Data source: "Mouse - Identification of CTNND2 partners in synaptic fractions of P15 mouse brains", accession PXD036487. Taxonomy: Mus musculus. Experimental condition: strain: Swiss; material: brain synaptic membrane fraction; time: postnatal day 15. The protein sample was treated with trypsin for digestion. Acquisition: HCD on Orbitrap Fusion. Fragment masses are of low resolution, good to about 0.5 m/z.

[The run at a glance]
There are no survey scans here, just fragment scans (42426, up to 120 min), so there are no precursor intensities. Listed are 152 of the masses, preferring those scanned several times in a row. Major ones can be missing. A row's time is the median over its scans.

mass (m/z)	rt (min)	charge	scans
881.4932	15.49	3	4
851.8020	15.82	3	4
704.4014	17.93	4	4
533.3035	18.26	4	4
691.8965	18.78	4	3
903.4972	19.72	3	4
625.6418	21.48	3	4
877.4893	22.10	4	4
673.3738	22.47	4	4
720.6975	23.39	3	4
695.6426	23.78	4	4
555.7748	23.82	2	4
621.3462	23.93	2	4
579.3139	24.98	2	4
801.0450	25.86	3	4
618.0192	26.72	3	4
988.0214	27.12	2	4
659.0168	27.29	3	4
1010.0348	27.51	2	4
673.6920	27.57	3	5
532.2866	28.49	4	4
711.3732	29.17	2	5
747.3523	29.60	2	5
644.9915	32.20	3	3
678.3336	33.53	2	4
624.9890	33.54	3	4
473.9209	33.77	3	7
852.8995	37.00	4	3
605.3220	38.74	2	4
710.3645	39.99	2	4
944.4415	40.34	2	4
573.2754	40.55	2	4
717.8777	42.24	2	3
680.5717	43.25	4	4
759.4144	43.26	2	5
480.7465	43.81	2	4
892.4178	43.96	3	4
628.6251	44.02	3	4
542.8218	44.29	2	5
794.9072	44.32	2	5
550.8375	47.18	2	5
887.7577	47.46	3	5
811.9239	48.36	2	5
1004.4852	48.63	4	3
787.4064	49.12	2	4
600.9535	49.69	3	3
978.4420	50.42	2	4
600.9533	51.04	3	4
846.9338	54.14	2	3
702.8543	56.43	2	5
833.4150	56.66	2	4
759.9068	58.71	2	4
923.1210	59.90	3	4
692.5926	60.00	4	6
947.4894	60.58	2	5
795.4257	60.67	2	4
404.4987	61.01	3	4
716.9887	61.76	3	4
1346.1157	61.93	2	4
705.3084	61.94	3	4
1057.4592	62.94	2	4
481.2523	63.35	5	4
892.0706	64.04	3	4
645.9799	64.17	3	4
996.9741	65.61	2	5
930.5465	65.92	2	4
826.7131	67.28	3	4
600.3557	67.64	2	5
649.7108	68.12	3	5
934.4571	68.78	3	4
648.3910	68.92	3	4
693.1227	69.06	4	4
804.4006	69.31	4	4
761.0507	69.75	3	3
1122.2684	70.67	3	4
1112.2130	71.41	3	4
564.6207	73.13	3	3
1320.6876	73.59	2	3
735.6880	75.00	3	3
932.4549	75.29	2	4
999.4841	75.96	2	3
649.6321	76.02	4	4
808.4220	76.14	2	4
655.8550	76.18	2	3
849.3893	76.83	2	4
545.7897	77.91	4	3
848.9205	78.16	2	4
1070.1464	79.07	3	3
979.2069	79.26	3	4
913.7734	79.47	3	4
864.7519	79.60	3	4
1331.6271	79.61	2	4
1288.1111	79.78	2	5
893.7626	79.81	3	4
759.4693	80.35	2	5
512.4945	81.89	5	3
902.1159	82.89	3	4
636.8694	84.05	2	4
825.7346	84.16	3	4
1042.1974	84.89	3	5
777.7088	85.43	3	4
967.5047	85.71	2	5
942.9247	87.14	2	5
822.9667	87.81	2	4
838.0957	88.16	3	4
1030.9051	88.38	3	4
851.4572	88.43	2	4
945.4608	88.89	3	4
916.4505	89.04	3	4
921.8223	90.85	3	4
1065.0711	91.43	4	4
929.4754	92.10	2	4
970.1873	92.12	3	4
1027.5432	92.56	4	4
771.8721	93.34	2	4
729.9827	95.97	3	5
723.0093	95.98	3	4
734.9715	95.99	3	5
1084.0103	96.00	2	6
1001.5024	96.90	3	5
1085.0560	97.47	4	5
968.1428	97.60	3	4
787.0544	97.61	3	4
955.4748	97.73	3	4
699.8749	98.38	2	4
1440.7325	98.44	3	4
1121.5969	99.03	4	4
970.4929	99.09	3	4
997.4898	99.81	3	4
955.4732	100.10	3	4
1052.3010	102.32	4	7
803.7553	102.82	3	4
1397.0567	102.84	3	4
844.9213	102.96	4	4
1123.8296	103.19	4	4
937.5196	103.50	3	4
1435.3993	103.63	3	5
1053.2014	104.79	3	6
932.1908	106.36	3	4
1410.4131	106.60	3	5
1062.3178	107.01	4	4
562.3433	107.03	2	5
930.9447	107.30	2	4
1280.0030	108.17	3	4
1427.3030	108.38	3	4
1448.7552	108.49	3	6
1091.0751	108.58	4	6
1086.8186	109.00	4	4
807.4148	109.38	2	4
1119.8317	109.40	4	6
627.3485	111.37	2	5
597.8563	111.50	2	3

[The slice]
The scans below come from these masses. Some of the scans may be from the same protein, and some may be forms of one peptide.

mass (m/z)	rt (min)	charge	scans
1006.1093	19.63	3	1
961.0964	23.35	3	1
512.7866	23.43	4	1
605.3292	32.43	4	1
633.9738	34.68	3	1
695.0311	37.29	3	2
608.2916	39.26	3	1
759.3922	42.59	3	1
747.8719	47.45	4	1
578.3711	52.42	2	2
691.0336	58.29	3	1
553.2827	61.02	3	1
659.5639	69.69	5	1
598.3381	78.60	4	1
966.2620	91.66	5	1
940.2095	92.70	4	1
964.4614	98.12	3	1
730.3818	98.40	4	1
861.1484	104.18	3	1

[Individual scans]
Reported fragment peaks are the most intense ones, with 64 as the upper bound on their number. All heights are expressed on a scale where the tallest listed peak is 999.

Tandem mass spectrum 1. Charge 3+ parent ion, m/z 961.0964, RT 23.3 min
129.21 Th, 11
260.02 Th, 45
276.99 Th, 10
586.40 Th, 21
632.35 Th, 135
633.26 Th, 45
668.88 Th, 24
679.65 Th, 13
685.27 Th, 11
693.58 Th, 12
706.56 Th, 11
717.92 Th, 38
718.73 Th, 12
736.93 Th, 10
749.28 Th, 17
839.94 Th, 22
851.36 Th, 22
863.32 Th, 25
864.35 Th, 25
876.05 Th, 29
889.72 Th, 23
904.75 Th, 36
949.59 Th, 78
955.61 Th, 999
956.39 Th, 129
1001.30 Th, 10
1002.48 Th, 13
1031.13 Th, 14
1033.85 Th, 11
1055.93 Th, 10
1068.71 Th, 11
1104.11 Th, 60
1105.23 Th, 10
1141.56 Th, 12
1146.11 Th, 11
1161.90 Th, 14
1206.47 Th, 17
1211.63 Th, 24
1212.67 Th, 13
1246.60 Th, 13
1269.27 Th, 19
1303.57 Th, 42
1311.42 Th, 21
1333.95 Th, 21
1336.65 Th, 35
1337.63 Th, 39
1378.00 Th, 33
Peak labels: 260.02 is y2; 863.32 is y8; 717.92 is y13^2+; 632.35 is y17^3+; 1104.11 is y20^2+; 1211.63 is y22^2+; 1333.95 is y24^2+; 889.72 is y24^3+; 1311.42 is b24^2+
Top hit: QSEDTNPESKESDTKNEVNGTSEDIK
Conf.: strong
Other contenders: none

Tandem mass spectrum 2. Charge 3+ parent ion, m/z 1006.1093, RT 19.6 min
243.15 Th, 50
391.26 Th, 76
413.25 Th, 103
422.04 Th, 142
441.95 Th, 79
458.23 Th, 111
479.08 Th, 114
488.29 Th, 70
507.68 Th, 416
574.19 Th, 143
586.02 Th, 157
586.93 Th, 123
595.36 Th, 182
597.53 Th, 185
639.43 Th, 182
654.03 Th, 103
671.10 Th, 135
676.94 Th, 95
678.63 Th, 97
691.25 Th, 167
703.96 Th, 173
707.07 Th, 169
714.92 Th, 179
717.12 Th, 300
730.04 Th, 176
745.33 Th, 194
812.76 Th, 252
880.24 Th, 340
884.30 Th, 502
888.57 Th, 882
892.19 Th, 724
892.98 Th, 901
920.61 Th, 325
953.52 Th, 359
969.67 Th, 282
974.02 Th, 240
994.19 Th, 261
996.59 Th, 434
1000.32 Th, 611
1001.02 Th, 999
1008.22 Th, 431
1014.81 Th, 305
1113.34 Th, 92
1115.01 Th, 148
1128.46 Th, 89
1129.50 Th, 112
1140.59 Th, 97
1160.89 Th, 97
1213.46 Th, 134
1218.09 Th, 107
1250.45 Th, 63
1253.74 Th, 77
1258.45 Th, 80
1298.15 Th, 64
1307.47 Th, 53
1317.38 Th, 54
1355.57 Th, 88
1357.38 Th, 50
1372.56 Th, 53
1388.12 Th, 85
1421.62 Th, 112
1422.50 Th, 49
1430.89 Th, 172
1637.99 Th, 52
Peak labels: 1372.56 is y14; 884.30 is y18^2+; 969.67 is y21^2+; 1128.46 is y25^2+; 1307.47 is y29^2+; 597.53 is b15^2+; 1250.45 is b16; 953.52 is b23^2+; 1421.62 is b33^2+; 1298.15 is y29-H2O^2+; 1000.32 is precursor-H2O^3+
Top hit: AAFGGSGGRGSSSGGGYSSGSSSYGSGGRQSGSR
Conf.: strong
Other contenders: none

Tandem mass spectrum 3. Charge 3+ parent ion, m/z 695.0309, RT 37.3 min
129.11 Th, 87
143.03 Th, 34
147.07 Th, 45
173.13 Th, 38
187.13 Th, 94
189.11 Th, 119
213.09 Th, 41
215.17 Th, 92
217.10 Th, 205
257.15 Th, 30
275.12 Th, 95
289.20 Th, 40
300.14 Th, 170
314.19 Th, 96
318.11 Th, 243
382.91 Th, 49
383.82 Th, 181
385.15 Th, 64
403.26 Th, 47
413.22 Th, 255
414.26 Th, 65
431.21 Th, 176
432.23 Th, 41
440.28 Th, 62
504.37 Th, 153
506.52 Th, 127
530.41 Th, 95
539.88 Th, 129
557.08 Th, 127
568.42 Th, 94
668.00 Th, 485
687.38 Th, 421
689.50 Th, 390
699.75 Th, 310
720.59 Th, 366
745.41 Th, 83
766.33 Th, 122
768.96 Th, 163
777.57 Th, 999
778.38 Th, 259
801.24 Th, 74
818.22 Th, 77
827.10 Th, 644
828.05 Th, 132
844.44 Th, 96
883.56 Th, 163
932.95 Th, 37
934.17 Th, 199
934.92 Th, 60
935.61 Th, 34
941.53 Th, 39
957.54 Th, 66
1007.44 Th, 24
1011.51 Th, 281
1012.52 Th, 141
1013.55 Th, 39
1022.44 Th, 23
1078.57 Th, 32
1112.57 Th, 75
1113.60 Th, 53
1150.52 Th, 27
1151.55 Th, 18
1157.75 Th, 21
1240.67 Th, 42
Peak labels: 289.20 is y2; 801.24 is y7; 1011.51 is y9; 506.52 is y9^2+; 1112.57 is y10; 557.08 is y10^2+; 1240.67 is y11; 720.59 is y13^2+; 777.57 is y14^2+; 827.10 is y15^2+; 883.56 is y16^2+; 934.17 is y17^2+; 217.10 is b2; 318.11 is b3; 431.21 is b4; 530.41 is b5; 300.14 is b3-H2O; 413.22 is b4-H2O; 189.11 is a2; 403.26 is a4; 687.38 is a7; 414.26 is b4-H2O iso1; 432.23 is b4 iso1; 1012.52 is y9 iso1; 1113.60 is y10 iso1
Top hit: SETLVNAQQTPLGTPKENR
Conf.: very strong
Other contenders: none

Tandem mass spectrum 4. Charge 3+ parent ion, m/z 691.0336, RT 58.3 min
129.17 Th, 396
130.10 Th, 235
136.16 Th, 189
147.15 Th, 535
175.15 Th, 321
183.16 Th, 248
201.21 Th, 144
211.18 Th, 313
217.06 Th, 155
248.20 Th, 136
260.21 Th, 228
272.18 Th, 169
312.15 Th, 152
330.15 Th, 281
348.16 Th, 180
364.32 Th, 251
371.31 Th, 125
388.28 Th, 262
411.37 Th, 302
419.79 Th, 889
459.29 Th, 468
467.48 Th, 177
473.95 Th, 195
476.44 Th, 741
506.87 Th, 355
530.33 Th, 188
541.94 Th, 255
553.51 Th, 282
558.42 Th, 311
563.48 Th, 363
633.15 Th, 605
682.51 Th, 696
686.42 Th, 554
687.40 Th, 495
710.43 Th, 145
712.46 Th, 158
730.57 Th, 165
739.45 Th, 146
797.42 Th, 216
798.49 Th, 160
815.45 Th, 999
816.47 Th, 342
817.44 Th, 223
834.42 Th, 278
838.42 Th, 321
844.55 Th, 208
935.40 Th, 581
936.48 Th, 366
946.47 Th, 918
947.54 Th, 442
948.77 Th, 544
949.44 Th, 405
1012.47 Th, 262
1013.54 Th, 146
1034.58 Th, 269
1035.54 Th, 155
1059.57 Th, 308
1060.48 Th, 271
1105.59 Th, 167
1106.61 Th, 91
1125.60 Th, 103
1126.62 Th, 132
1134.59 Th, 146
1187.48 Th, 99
Peak labels: 147.15 is y1; 260.21 is y2; 388.28 is y3; 459.29 is y4; 558.42 is y5; 686.42 is y6; 815.45 is y7; 946.47 is y8; 473.95 is y8^2+; 1059.57 is y9; 530.33 is y9^2+; 553.51 is y15^3+; 948.77 is y18^2+; 633.15 is y18^3+; 175.15 is b2; 1012.47 is b11; 506.87 is b11^2+; 1125.60 is b12; 563.48 is b12^2+; 129.17 is y1-H2O; 371.31 is y3-NH3; 797.42 is y7-H2O; 816.47 is y7 iso1; 947.54 is y8 iso1; 1013.54 is b11 iso1
Top hit: SSPAAKSPSAQLMEQVAQLK
Conf.: very strong
Other contenders: none

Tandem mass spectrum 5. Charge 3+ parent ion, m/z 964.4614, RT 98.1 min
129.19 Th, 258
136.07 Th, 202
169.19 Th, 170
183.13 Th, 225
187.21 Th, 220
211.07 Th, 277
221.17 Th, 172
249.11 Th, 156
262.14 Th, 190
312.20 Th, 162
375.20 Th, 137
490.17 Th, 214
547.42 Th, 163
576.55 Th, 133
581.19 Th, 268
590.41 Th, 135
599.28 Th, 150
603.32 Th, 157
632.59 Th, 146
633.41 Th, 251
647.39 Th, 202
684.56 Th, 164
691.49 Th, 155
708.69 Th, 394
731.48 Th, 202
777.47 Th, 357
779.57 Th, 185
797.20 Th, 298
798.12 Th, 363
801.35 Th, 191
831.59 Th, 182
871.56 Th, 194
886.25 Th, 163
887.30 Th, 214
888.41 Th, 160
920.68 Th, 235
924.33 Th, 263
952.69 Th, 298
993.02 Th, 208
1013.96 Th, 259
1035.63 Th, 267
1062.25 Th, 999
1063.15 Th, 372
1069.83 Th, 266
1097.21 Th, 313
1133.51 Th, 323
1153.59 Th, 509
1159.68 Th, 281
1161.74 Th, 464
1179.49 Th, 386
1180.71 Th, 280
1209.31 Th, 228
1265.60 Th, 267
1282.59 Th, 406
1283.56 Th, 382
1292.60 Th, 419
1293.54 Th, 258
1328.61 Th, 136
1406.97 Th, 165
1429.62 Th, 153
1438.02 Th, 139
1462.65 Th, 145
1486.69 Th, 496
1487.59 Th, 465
Peak labels: 262.14 is y2; 375.20 is y3; 490.17 is y4; 603.32 is y5; 777.47 is y7; 1153.59 is y10; 1282.59 is y11; 1429.62 is y12; 1486.69 is y13; 801.35 is b7; 1035.63 is b9; 1179.49 is b11; 590.41 is b11^2+; 1292.60 is b12; 1462.65 is b14; 129.19 is y1-H2O; 1265.60 is y11-NH3; 211.07 is b2-H2O; 312.20 is b3-H2O; 136.07 is imm(Y); 1283.56 is y11 iso1; 1293.54 is b12 iso1; 1487.59 is y13 iso1
Top hit: LDTMDKPAYSGLLGFEDNFSSLDLDK
Conf.: very strong
Other contenders: none

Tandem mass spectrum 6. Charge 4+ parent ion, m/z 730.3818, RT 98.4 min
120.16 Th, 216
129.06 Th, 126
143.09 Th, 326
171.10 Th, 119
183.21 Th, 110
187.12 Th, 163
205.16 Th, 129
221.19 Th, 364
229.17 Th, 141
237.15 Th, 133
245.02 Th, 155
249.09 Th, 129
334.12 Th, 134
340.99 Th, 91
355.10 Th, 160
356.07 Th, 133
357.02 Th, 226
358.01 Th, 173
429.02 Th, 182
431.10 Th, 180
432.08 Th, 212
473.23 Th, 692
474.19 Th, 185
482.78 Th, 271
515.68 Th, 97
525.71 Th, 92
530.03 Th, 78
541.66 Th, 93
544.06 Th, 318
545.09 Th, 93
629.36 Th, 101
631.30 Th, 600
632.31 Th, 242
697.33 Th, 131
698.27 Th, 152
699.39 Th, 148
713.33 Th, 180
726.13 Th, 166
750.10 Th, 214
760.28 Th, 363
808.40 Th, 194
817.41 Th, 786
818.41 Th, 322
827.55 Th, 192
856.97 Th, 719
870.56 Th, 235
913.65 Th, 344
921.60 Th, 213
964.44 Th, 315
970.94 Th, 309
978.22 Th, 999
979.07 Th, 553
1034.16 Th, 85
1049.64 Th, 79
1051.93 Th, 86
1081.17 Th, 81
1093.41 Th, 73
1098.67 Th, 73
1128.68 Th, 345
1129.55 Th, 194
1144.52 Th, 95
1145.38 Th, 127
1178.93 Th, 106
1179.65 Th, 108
Peak labels: 473.23 is y5; 237.15 is y5^2+; 631.30 is y7; 760.28 is y8; 817.41 is y9; 964.44 is y10; 482.78 is y10^2+; 1093.41 is y11; 171.10 is b2; 429.02 is b4; 1128.68 is b10; 750.10 is b13^2+; 856.97 is b15^2+; 913.65 is b16^2+; 978.22 is b17^2+; 1144.52 is b20^2+; 129.06 is y1-H2O; 143.09 is a2; 726.13 is precursor-H2O^4+; 120.16 is imm(F); 474.19 is y5 iso1; 632.31 is y7 iso1; 818.41 is y9 iso1; 1129.55 is b10 iso1
Top hit: GLEESITRLEKEIDVLEFGESAPAASK
Conf.: very strong
Other contenders: none

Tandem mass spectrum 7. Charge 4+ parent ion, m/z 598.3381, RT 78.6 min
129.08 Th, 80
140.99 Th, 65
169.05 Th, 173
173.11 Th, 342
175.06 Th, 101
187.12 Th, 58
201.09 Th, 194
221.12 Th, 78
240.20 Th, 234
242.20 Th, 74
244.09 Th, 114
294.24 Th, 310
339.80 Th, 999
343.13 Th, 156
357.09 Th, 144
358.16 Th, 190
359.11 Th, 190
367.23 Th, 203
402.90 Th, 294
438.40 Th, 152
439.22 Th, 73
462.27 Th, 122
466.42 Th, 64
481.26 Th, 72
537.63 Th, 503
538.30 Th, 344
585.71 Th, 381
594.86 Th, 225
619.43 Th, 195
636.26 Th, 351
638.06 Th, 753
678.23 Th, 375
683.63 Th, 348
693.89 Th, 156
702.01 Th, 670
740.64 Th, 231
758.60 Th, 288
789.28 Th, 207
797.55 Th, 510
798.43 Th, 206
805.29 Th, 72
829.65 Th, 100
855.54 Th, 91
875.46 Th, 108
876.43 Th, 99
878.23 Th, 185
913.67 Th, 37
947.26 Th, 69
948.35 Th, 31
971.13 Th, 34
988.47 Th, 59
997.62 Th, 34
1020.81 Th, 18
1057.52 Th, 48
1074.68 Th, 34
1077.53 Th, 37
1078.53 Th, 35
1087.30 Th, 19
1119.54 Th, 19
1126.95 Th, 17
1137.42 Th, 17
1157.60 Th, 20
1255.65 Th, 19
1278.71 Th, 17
Peak labels: 175.06 is y1; 678.23 is y5; 339.80 is y5^2+; 1074.68 is y9; 538.30 is y9^2+; 638.06 is y11^2+; 702.01 is y12^2+; 758.60 is y13^2+; 829.65 is y15^2+; 878.23 is y16^2+; 585.71 is y16^3+; 683.63 is y19^3+; 244.09 is b2; 343.13 is b3; 636.26 is b6; 367.23 is b7^2+; 402.90 is b8^2+; 875.46 is b9; 438.40 is b9^2+; 988.47 is b10; 294.24 is y2-H2O; 1057.52 is y9-NH3
Top hit: QDVPPVPAALQSLPALDPRLHR
Conf.: very strong
Other contenders: none

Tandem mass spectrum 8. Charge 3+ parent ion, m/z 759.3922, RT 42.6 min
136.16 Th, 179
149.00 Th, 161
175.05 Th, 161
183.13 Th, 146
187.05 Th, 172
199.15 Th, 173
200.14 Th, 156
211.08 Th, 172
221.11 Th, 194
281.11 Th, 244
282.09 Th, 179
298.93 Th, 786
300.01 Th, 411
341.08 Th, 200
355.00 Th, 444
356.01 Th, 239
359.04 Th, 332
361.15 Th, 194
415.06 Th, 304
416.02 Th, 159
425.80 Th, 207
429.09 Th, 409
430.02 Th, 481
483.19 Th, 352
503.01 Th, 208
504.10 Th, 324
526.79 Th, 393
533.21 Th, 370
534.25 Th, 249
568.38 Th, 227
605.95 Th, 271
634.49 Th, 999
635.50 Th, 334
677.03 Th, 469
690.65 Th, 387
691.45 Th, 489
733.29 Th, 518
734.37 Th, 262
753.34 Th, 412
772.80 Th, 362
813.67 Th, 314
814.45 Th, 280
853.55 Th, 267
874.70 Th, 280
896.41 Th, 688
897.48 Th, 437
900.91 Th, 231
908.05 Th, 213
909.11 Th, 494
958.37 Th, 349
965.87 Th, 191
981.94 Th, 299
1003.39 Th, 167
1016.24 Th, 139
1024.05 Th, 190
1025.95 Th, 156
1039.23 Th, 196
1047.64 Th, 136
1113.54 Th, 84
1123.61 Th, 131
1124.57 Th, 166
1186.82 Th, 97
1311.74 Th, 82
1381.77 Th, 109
Peak labels: 175.05 is y1; 533.21 is y5; 733.29 is y7; 896.41 is y8; 1123.61 is y11; 1311.74 is y13; 981.94 is y18^2+; 361.15 is b6^2+; 425.80 is b7^2+; 483.19 is b8^2+; 526.79 is b9^2+; 605.95 is b11^2+; 634.49 is b12^2+; 690.65 is b13^2+; 772.80 is b14^2+; 900.91 is b17^2+; 568.38 is b10-H2O^2+; 753.34 is precursor-H2O^3+; 136.16 is imm(Y); 734.37 is y7 iso1; 897.48 is y8 iso1
Top hit: SNIRIHEDSTGGIYTVGVTTR
Conf.: very strong
Other contenders: none

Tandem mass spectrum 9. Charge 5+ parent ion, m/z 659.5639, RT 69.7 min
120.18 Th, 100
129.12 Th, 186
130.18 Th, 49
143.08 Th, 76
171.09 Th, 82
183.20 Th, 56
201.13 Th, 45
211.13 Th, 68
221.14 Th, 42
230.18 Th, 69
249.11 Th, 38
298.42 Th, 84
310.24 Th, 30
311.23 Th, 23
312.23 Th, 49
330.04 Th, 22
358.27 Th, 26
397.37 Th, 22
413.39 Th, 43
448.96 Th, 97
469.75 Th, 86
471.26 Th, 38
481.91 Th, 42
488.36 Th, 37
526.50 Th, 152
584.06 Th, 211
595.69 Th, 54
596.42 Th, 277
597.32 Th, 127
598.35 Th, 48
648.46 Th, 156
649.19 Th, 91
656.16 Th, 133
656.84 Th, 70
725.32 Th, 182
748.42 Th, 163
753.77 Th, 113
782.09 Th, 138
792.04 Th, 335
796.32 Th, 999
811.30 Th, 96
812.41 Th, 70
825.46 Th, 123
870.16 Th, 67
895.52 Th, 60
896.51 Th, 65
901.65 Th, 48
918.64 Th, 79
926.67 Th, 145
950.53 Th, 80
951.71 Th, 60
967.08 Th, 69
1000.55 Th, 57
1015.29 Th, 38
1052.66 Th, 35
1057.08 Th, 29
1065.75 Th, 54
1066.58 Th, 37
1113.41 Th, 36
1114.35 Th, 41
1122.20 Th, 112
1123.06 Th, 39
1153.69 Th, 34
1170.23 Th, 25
Peak labels: 596.42 is y5; 825.46 is y7; 413.39 is y7^2+; 469.75 is y8^2+; 526.50 is y9^2+; 584.06 is y10^2+; 648.46 is y11^2+; 950.53 is y16^2+; 171.09 is b2; 397.37 is b4; 1052.66 is b9; 1153.69 is b10; 926.67 is b16^2+; 129.12 is y1-H2O; 143.08 is a2; 748.42 is y19^3+ or b19^3+; 656.16 is precursor-H2O^5+; 120.18 is imm(F); 597.32 is y5 iso1
Top hit: IGILHENFQTLKVEDNFEDIITKPPVRK
Conf.: strong
Other contenders: none

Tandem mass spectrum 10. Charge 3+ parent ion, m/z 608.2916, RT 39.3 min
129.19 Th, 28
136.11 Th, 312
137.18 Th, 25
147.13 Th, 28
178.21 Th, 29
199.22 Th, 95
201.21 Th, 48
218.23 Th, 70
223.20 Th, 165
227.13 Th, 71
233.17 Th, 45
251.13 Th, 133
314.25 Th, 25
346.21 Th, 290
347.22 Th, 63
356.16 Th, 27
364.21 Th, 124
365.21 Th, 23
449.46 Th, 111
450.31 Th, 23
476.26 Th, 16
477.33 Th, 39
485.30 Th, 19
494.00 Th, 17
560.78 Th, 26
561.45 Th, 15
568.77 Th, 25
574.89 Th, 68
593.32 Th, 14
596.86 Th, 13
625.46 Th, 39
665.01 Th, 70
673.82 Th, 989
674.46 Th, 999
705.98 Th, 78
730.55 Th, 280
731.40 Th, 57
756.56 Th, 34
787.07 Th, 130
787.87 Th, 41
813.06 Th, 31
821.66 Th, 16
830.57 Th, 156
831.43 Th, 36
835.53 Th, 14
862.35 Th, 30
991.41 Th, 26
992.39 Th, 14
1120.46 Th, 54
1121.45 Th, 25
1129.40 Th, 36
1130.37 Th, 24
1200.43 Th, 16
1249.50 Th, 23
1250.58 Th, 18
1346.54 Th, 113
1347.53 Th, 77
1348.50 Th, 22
Peak labels: 147.13 is y1; 218.23 is y2; 476.26 is y4; 862.35 is y7; 991.41 is y8; 1120.46 is y9; 560.78 is y9^2+; 1249.50 is y10; 625.46 is y10^2+; 1346.54 is y11; 673.82 is y11^2+; 730.55 is y12^2+; 787.07 is y13^2+; 830.57 is y14^2+; 251.13 is b2; 364.21 is b3; 477.33 is b4; 129.19 is y1-H2O; 201.21 is y2-NH3; 233.17 is b2-H2O; 346.21 is b3-H2O; 223.20 is a2; 449.46 is a4 or y11^3+; 136.11 is imm(Y); 365.21 is b3 iso1; 992.39 is y8 iso1; 1121.45 is y9 iso1; 1250.58 is y10 iso1
Top hit: YSLIPEEEEEKEEAK
Conf.: very strong
Other contenders: none

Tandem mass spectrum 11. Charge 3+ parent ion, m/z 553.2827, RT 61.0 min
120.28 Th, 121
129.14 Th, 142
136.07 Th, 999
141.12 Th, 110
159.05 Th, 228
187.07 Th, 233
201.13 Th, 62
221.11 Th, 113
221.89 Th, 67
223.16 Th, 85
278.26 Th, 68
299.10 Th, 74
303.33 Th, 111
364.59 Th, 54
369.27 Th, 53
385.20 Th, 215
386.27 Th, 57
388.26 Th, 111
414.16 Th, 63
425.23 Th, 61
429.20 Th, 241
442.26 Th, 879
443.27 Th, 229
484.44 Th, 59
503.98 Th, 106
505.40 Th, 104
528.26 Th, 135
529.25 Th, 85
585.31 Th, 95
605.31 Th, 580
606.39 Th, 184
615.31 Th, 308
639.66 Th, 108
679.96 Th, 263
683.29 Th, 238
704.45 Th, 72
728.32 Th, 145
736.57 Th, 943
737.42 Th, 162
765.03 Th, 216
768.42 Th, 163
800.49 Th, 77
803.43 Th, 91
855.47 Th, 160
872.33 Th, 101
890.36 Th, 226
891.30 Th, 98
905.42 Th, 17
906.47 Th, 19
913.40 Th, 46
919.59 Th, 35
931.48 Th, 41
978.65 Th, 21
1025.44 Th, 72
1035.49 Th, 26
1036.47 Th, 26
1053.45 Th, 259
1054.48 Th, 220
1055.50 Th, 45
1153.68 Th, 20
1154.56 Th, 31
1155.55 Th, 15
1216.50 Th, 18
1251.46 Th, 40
Peak labels: 385.20 is y3; 442.26 is y4; 605.31 is y5; 303.33 is y5^2+; 768.42 is y6; 855.47 is y7; 615.31 is y10^2+; 679.96 is y11^2+; 736.57 is y12^2+; 187.07 is b2; 429.20 is b4; 585.31 is b5; 803.43 is b7; 890.36 is b8; 1053.45 is b9; 1216.50 is b10; 425.23 is y4-NH3; 1035.49 is b9-H2O; 159.05 is a2; 528.26 is y9-H2O^2+ or y13-H2O^3+; 136.07 is imm(Y); 386.27 is y3 iso1; 443.27 is y4 iso1; 606.39 is y5 iso1; 891.30 is b8 iso1; 1054.48 is b9 iso1
Top hit: GELERAFSYYGPLR
Conf.: very strong
Other contenders: none

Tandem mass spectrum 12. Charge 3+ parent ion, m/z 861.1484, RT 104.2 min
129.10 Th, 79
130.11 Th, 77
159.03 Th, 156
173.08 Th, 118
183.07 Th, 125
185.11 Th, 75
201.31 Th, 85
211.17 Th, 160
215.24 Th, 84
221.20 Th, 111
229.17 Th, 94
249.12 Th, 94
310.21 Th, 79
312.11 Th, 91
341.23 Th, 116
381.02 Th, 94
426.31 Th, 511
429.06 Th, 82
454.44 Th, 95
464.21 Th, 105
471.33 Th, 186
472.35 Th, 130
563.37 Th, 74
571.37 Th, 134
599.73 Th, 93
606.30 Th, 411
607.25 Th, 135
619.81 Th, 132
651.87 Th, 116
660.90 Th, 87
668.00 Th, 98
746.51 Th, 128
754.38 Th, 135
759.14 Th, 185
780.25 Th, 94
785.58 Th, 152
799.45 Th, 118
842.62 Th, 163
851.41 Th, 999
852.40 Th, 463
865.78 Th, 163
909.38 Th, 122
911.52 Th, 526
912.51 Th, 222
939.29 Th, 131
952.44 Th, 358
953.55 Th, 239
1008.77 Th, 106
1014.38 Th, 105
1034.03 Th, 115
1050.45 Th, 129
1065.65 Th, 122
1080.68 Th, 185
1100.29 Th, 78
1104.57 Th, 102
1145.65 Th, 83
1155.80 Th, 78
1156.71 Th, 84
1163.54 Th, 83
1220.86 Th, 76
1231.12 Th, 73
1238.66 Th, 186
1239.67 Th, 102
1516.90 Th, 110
Peak labels: 471.33 is y4; 754.38 is y7; 851.41 is y8; 426.31 is y8^2+; 952.44 is y9; 1065.65 is y10; 571.37 is b5; 911.52 is b8; 1155.80 is b10; 651.87 is b11^2+; 1516.90 is b13; 759.14 is b13^2+; 1104.57 is b20^2+; 129.10 is y1-H2O; 1163.54 is y11-NH3; 341.23 is b3-H2O or b6-H2O^2+; 852.40 is y8 iso1; 912.51 is b8 iso1; 953.55 is y9 iso1
Top hit: KETLVQLVPFFVDITPPGEPLNK
Conf.: very strong
Other contenders: none

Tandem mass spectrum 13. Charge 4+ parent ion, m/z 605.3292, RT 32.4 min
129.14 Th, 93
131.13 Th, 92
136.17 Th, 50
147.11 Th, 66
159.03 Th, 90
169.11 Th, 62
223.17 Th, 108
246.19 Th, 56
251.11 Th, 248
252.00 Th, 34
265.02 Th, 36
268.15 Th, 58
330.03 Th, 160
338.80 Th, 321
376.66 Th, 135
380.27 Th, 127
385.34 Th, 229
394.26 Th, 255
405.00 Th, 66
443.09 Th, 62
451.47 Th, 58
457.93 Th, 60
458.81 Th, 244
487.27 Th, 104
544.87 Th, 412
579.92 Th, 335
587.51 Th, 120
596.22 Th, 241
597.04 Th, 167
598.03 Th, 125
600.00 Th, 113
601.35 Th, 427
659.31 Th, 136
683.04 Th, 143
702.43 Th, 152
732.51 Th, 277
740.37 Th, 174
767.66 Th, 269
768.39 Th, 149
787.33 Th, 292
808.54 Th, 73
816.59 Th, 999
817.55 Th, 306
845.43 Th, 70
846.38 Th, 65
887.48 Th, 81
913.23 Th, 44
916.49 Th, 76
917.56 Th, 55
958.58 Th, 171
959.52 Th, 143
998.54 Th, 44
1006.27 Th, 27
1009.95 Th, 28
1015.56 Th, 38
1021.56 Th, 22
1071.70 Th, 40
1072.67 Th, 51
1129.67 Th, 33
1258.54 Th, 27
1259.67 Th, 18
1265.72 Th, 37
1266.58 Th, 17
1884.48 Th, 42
Peak labels: 147.11 is y1; 246.19 is y2; 487.27 is y4; 702.43 is y7; 887.48 is y9; 1015.56 is y10; 1265.72 is y12; 683.04 is y13^2+; 732.51 is y14^2+; 768.39 is y15^2+; 816.59 is y16^2+; 544.87 is y16^3+; 587.51 is y17^3+; 159.03 is b2; 659.31 is b6; 330.03 is b6^2+; 787.33 is b7; 394.26 is b7^2+; 129.14 is y1-H2O; 998.54 is y10-NH3; 131.13 is a2; 1266.58 is y12 iso1
Top hit: TGTRENQPAVVHLQGQGSAIQVK
Conf.: very strong
Other contenders: none

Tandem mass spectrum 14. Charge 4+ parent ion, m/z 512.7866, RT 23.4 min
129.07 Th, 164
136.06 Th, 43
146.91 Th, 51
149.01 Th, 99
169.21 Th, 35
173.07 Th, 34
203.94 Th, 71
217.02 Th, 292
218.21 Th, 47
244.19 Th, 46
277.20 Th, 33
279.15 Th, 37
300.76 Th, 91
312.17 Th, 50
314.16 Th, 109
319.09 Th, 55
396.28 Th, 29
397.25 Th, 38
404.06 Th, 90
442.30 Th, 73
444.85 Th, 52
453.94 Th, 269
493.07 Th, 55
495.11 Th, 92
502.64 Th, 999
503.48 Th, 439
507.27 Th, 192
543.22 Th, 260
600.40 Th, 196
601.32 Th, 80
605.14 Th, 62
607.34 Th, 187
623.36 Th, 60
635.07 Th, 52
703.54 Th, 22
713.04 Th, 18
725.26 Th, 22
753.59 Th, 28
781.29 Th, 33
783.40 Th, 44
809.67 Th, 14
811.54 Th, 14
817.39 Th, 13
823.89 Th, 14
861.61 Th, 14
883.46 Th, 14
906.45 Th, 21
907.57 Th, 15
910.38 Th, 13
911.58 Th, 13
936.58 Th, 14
Peak labels: 404.06 is y4; 600.40 is y6; 300.76 is y6^2+; 883.46 is y9; 442.30 is y9^2+; 753.59 is y14^2+; 502.64 is y14^3+; 607.34 is y17^3+; 543.22 is b5; 244.19 is y2-H2O; 601.32 is y6 iso1
Top hit: KTPTDPRLQKPADPVAASR
Conf.: strong
Other contenders: none

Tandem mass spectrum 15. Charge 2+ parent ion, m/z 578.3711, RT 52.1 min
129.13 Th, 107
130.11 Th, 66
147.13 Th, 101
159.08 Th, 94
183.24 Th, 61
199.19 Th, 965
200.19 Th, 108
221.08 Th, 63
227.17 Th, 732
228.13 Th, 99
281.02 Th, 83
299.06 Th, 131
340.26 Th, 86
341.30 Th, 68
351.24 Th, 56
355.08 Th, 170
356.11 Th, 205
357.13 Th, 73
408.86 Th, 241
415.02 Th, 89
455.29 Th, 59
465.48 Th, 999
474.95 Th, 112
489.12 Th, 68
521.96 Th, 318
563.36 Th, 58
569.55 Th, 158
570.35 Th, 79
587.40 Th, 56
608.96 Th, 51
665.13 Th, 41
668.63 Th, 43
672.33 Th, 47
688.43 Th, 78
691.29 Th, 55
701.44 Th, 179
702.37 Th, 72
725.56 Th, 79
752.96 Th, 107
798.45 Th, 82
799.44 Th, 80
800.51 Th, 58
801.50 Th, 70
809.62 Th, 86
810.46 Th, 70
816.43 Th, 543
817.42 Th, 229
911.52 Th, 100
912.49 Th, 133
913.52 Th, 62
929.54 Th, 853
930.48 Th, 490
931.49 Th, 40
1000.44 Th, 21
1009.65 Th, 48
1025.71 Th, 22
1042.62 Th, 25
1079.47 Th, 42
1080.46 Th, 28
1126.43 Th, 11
Peak labels: 147.13 is y1; 701.44 is y6; 351.24 is y6^2+; 816.43 is y7; 408.86 is y7^2+; 929.54 is y8; 465.48 is y8^2+; 1042.62 is y9; 521.96 is y9^2+; 227.17 is b2; 340.26 is b3; 455.29 is b4; 1009.65 is b9; 129.13 is y1-H2O; 798.45 is y7-H2O; 911.52 is y8-H2O; 912.49 is y8-NH3; 1025.71 is y9-NH3; 199.19 is a2; 569.55 is precursor-H2O^2+; 702.37 is y6 iso1; 817.42 is y7 iso1; 913.52 is y8-NH3 iso1; 930.48 is y8 iso1
Top hit: LILDLLAEKK
Conf.: very strong
Other contenders: none

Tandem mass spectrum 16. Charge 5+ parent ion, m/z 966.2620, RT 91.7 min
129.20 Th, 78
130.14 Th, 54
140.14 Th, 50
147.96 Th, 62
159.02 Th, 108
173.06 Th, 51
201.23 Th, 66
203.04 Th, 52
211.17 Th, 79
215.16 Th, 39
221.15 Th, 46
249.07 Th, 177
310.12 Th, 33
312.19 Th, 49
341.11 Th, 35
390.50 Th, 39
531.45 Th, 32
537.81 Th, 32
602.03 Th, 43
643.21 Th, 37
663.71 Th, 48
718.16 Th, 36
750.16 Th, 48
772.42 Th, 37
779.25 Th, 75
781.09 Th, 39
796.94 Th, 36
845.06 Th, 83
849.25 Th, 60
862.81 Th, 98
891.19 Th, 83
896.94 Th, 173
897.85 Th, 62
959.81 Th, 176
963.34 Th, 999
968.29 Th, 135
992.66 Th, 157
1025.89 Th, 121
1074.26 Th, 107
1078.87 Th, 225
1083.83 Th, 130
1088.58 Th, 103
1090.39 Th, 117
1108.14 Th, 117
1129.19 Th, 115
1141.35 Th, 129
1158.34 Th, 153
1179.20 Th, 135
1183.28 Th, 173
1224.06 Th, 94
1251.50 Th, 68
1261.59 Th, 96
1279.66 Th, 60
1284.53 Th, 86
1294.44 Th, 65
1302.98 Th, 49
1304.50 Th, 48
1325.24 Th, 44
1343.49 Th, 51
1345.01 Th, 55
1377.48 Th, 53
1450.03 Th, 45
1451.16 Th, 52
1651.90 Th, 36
Peak labels: no ion series assigned
Top hit: no reliable match

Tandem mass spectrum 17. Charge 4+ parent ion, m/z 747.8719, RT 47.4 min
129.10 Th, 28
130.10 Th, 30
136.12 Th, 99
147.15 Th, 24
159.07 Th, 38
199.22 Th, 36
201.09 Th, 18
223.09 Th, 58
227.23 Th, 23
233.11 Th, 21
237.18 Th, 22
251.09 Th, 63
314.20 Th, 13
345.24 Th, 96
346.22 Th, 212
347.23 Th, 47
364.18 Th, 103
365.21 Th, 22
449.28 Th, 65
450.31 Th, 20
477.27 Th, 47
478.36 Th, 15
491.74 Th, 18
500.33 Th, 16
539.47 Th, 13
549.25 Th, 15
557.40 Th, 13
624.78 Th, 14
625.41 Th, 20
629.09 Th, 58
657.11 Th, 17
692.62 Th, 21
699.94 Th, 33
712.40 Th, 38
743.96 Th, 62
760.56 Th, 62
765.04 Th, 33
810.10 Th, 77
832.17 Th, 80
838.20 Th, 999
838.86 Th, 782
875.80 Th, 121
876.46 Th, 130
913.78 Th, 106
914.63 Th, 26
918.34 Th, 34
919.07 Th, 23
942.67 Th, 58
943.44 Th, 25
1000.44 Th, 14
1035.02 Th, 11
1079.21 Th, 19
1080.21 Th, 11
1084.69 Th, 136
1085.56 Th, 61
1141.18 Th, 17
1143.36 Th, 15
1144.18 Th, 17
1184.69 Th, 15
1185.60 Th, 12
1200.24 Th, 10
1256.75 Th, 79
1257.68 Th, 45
Relative to scan 10, this peptide measures about 1165.61 Da heavier. Recurring here: that scan's b2, b3, b4 and y1.
Peak labels: 147.15 is y1; 345.24 is y3; 692.62 is y13^2+; 838.20 is y22^3+; 875.80 is y23^3+; 913.78 is y24^3+; 251.09 is b2; 364.18 is b3; 477.27 is b4; 838.86 is b14^2+; 129.10 is y1-H2O; 130.10 is y1-NH3; 832.17 is y22-H2O^3+; 233.11 is b2-H2O; 346.22 is b3-H2O; 223.09 is a2; 449.28 is a4; 136.12 is imm(Y); 365.21 is b3 iso1; 478.36 is b4 iso1
Top hit: YSLIPEEEEEKEEAKAEGLEKPDPTK
Conf.: strong
Other contenders: none

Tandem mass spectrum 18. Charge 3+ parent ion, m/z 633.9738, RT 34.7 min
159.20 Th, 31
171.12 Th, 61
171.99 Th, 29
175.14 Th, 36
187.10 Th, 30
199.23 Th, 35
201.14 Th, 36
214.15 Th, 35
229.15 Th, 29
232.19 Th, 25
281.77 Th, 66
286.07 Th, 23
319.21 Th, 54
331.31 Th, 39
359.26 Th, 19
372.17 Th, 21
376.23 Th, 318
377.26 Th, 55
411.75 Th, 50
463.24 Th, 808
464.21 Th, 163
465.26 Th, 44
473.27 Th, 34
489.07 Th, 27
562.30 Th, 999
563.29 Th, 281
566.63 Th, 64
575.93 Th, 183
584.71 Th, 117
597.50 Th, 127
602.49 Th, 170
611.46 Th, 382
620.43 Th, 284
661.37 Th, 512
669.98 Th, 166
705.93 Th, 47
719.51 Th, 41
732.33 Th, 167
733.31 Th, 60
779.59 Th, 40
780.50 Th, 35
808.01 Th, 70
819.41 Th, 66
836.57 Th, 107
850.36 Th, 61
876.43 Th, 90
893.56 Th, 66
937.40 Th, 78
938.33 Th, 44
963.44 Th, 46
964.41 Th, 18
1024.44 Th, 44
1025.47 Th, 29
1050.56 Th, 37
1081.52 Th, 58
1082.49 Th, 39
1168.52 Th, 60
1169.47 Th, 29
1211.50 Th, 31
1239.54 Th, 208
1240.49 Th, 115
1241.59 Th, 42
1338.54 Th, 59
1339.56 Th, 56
Peak labels: 175.14 is y1; 319.21 is y3; 376.23 is y4; 463.24 is y5; 232.19 is y5^2+; 562.30 is y6; 281.77 is y6^2+; 661.37 is y7; 331.31 is y7^2+; 732.33 is y8; 819.41 is y9; 876.43 is y10; 963.44 is y11; 1050.56 is y12; 705.93 is y15^2+; 779.59 is y16^2+; 808.01 is y17^2+; 836.57 is y18^2+; 893.56 is y20^2+; 229.15 is b4; 286.07 is b5; 850.36 is b10; 937.40 is b11; 1024.44 is b12; 1081.52 is b13; 1168.52 is b14; 584.71 is b14^2+; 1239.54 is b15; 620.43 is b15^2+; 1338.54 is b16; 669.98 is b16^2+; 719.51 is b17^2+; 575.93 is b14-H2O^2+; 611.46 is b15-H2O^2+; 201.14 is a4; 377.26 is y4 iso1; 464.21 is y5 iso1; 563.29 is y6 iso1; 733.31 is y8 iso1; 938.33 is b11 iso1; 964.41 is y11 iso1; 1025.47 is b12 iso1; 1082.49 is b13 iso1; 1169.47 is b14 iso1; 1240.49 is b15 iso1; 1339.56 is b16 iso1
Top hit: GGGGGGFRGFSSGSAVVSGGSR
Conf.: very strong
Other contenders: none

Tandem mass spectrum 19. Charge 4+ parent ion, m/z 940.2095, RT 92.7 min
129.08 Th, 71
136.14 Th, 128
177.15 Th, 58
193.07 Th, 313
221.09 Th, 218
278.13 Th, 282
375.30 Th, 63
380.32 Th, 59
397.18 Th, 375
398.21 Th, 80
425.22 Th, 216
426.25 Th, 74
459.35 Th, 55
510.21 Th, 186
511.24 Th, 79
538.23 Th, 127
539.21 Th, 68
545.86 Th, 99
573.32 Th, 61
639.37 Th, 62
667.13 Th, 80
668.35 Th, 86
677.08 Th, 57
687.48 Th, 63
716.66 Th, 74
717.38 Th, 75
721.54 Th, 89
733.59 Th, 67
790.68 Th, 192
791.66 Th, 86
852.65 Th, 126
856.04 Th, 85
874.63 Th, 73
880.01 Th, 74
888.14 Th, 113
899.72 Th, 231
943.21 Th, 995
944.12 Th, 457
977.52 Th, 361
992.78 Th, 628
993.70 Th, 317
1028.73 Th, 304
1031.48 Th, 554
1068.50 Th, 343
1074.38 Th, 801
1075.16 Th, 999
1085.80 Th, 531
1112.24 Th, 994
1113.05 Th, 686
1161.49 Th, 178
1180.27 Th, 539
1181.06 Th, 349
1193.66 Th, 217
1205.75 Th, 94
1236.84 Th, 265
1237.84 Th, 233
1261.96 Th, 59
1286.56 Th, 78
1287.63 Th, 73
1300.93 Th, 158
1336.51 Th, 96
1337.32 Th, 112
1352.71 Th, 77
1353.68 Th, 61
Peak labels: 459.35 is y4; 977.52 is y9; 545.86 is y10^2+; 1205.75 is y11; 1352.71 is y12; 677.08 is y12^2+; 733.59 is y13^2+; 790.68 is y14^2+; 856.04 is y15^2+; 899.72 is y16^2+; 943.21 is y17^2+; 992.78 is y18^2+; 1085.80 is y20^2+; 1236.84 is y23^2+; 1300.93 is y24^2+; 1336.51 is y25^2+; 1031.48 is y28^3+; 1074.38 is y29^3+; 1112.24 is y30^3+; 1180.27 is y32^3+; 221.09 is b2; 278.13 is b3; 425.22 is b4; 538.23 is b5; 667.13 is b6; 1286.56 is b11; 687.48 is b12^2+; 852.65 is b15^2+; 888.14 is b16^2+; 129.08 is y1-H2O; 717.38 is y6-H2O; 193.07 is a2; 510.21 is a5; 639.37 is a6; 136.14 is imm(Y); 426.25 is b4 iso1; 1287.63 is b11 iso1; 1353.68 is y12 iso1
Top hit: GYGFIEYEKAQSSQDAVSSMNLFDLGGQYLRVGK
Conf.: very strong
Other contenders: none

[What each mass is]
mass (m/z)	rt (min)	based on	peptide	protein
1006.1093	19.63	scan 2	AAFGGSGGRGSSSGGGYSSGSSSYGSGGRQSGSR	KRT2 of Homo sapiens (or a close relative), a contaminant
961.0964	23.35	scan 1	QSEDTNPESKESDTKNEVNGTSEDIK	Luc7l3
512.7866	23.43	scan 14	KTPTDPRLQKPADPVAASR	Zc3h4
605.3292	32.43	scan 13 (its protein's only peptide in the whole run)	TGTRENQPAVVHLQGQGSAIQVK	Eda (rests on one peptide)
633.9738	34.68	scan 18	GGGGGGFRGFSSGSAVVSGGSR	KRT2 of Homo sapiens (or a close relative), a contaminant
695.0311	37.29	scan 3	SETLVNAQQTPLGTPKENR	Palm
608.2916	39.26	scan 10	YSLIPEEEEEKEEAK	Zcchc17
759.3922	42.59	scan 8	SNIRIHEDSTGGIYTVGVTTR	Kif21a
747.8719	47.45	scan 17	YSLIPEEEEEKEEAKAEGLEKPDPTK	Zcchc17
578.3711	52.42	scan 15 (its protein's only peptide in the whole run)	LILDLLAEKK	Or4x6 (rests on one peptide)
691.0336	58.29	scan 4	SSPAAKSPSAQLMEQVAQLK	Dctn1
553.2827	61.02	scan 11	GELERAFSYYGPLR	Srsf7
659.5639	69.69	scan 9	IGILHENFQTLKVEDNFEDIITKPPVRK	Dync1li1
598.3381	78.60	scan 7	QDVPPVPAALQSLPALDPRLHR	Zc3h4
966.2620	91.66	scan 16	unknown	-
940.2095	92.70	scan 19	GYGFIEYEKAQSSQDAVSSMNLFDLGGQYLRVGK	Puf60
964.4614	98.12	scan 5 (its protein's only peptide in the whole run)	LDTMDKPAYSGLLGFEDNFSSLDLDK	Ocrl (rests on one peptide)
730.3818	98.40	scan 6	GLEESITRLEKEIDVLEFGESAPAASK	Palm
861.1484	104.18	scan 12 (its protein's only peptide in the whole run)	KETLVQLVPFFVDITPPGEPLNK	Snx29 (rests on one peptide)

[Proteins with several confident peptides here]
- Scans 2 and 18: 2 peptides of Keratin, type II cytoskeletal 2 epidermal (KRT2, P35908, Homo sapiens), a common contaminant. These scans cover residues 13-34 and 516-549 of its 639 residues.
- Scans 3 and 6: 2 peptides of Paralemmin-1 (Palm, Q9Z0P4). These scans cover residues 83-109 and 132-150 of its 383 residues.
- Scans 7 and 14: 2 peptides of Zinc finger CCCH domain-containing protein 4 (Zc3h4, Q6ZPZ3). These scans cover residues 999-1020 and 1076-1094 of its 1304 residues.
- Scans 10 and 17: 2 peptides of Zinc finger CCHC domain-containing protein 17 (Zcchc17, Q9ESX4). These scans cover residues 155-180 of its 241 residues.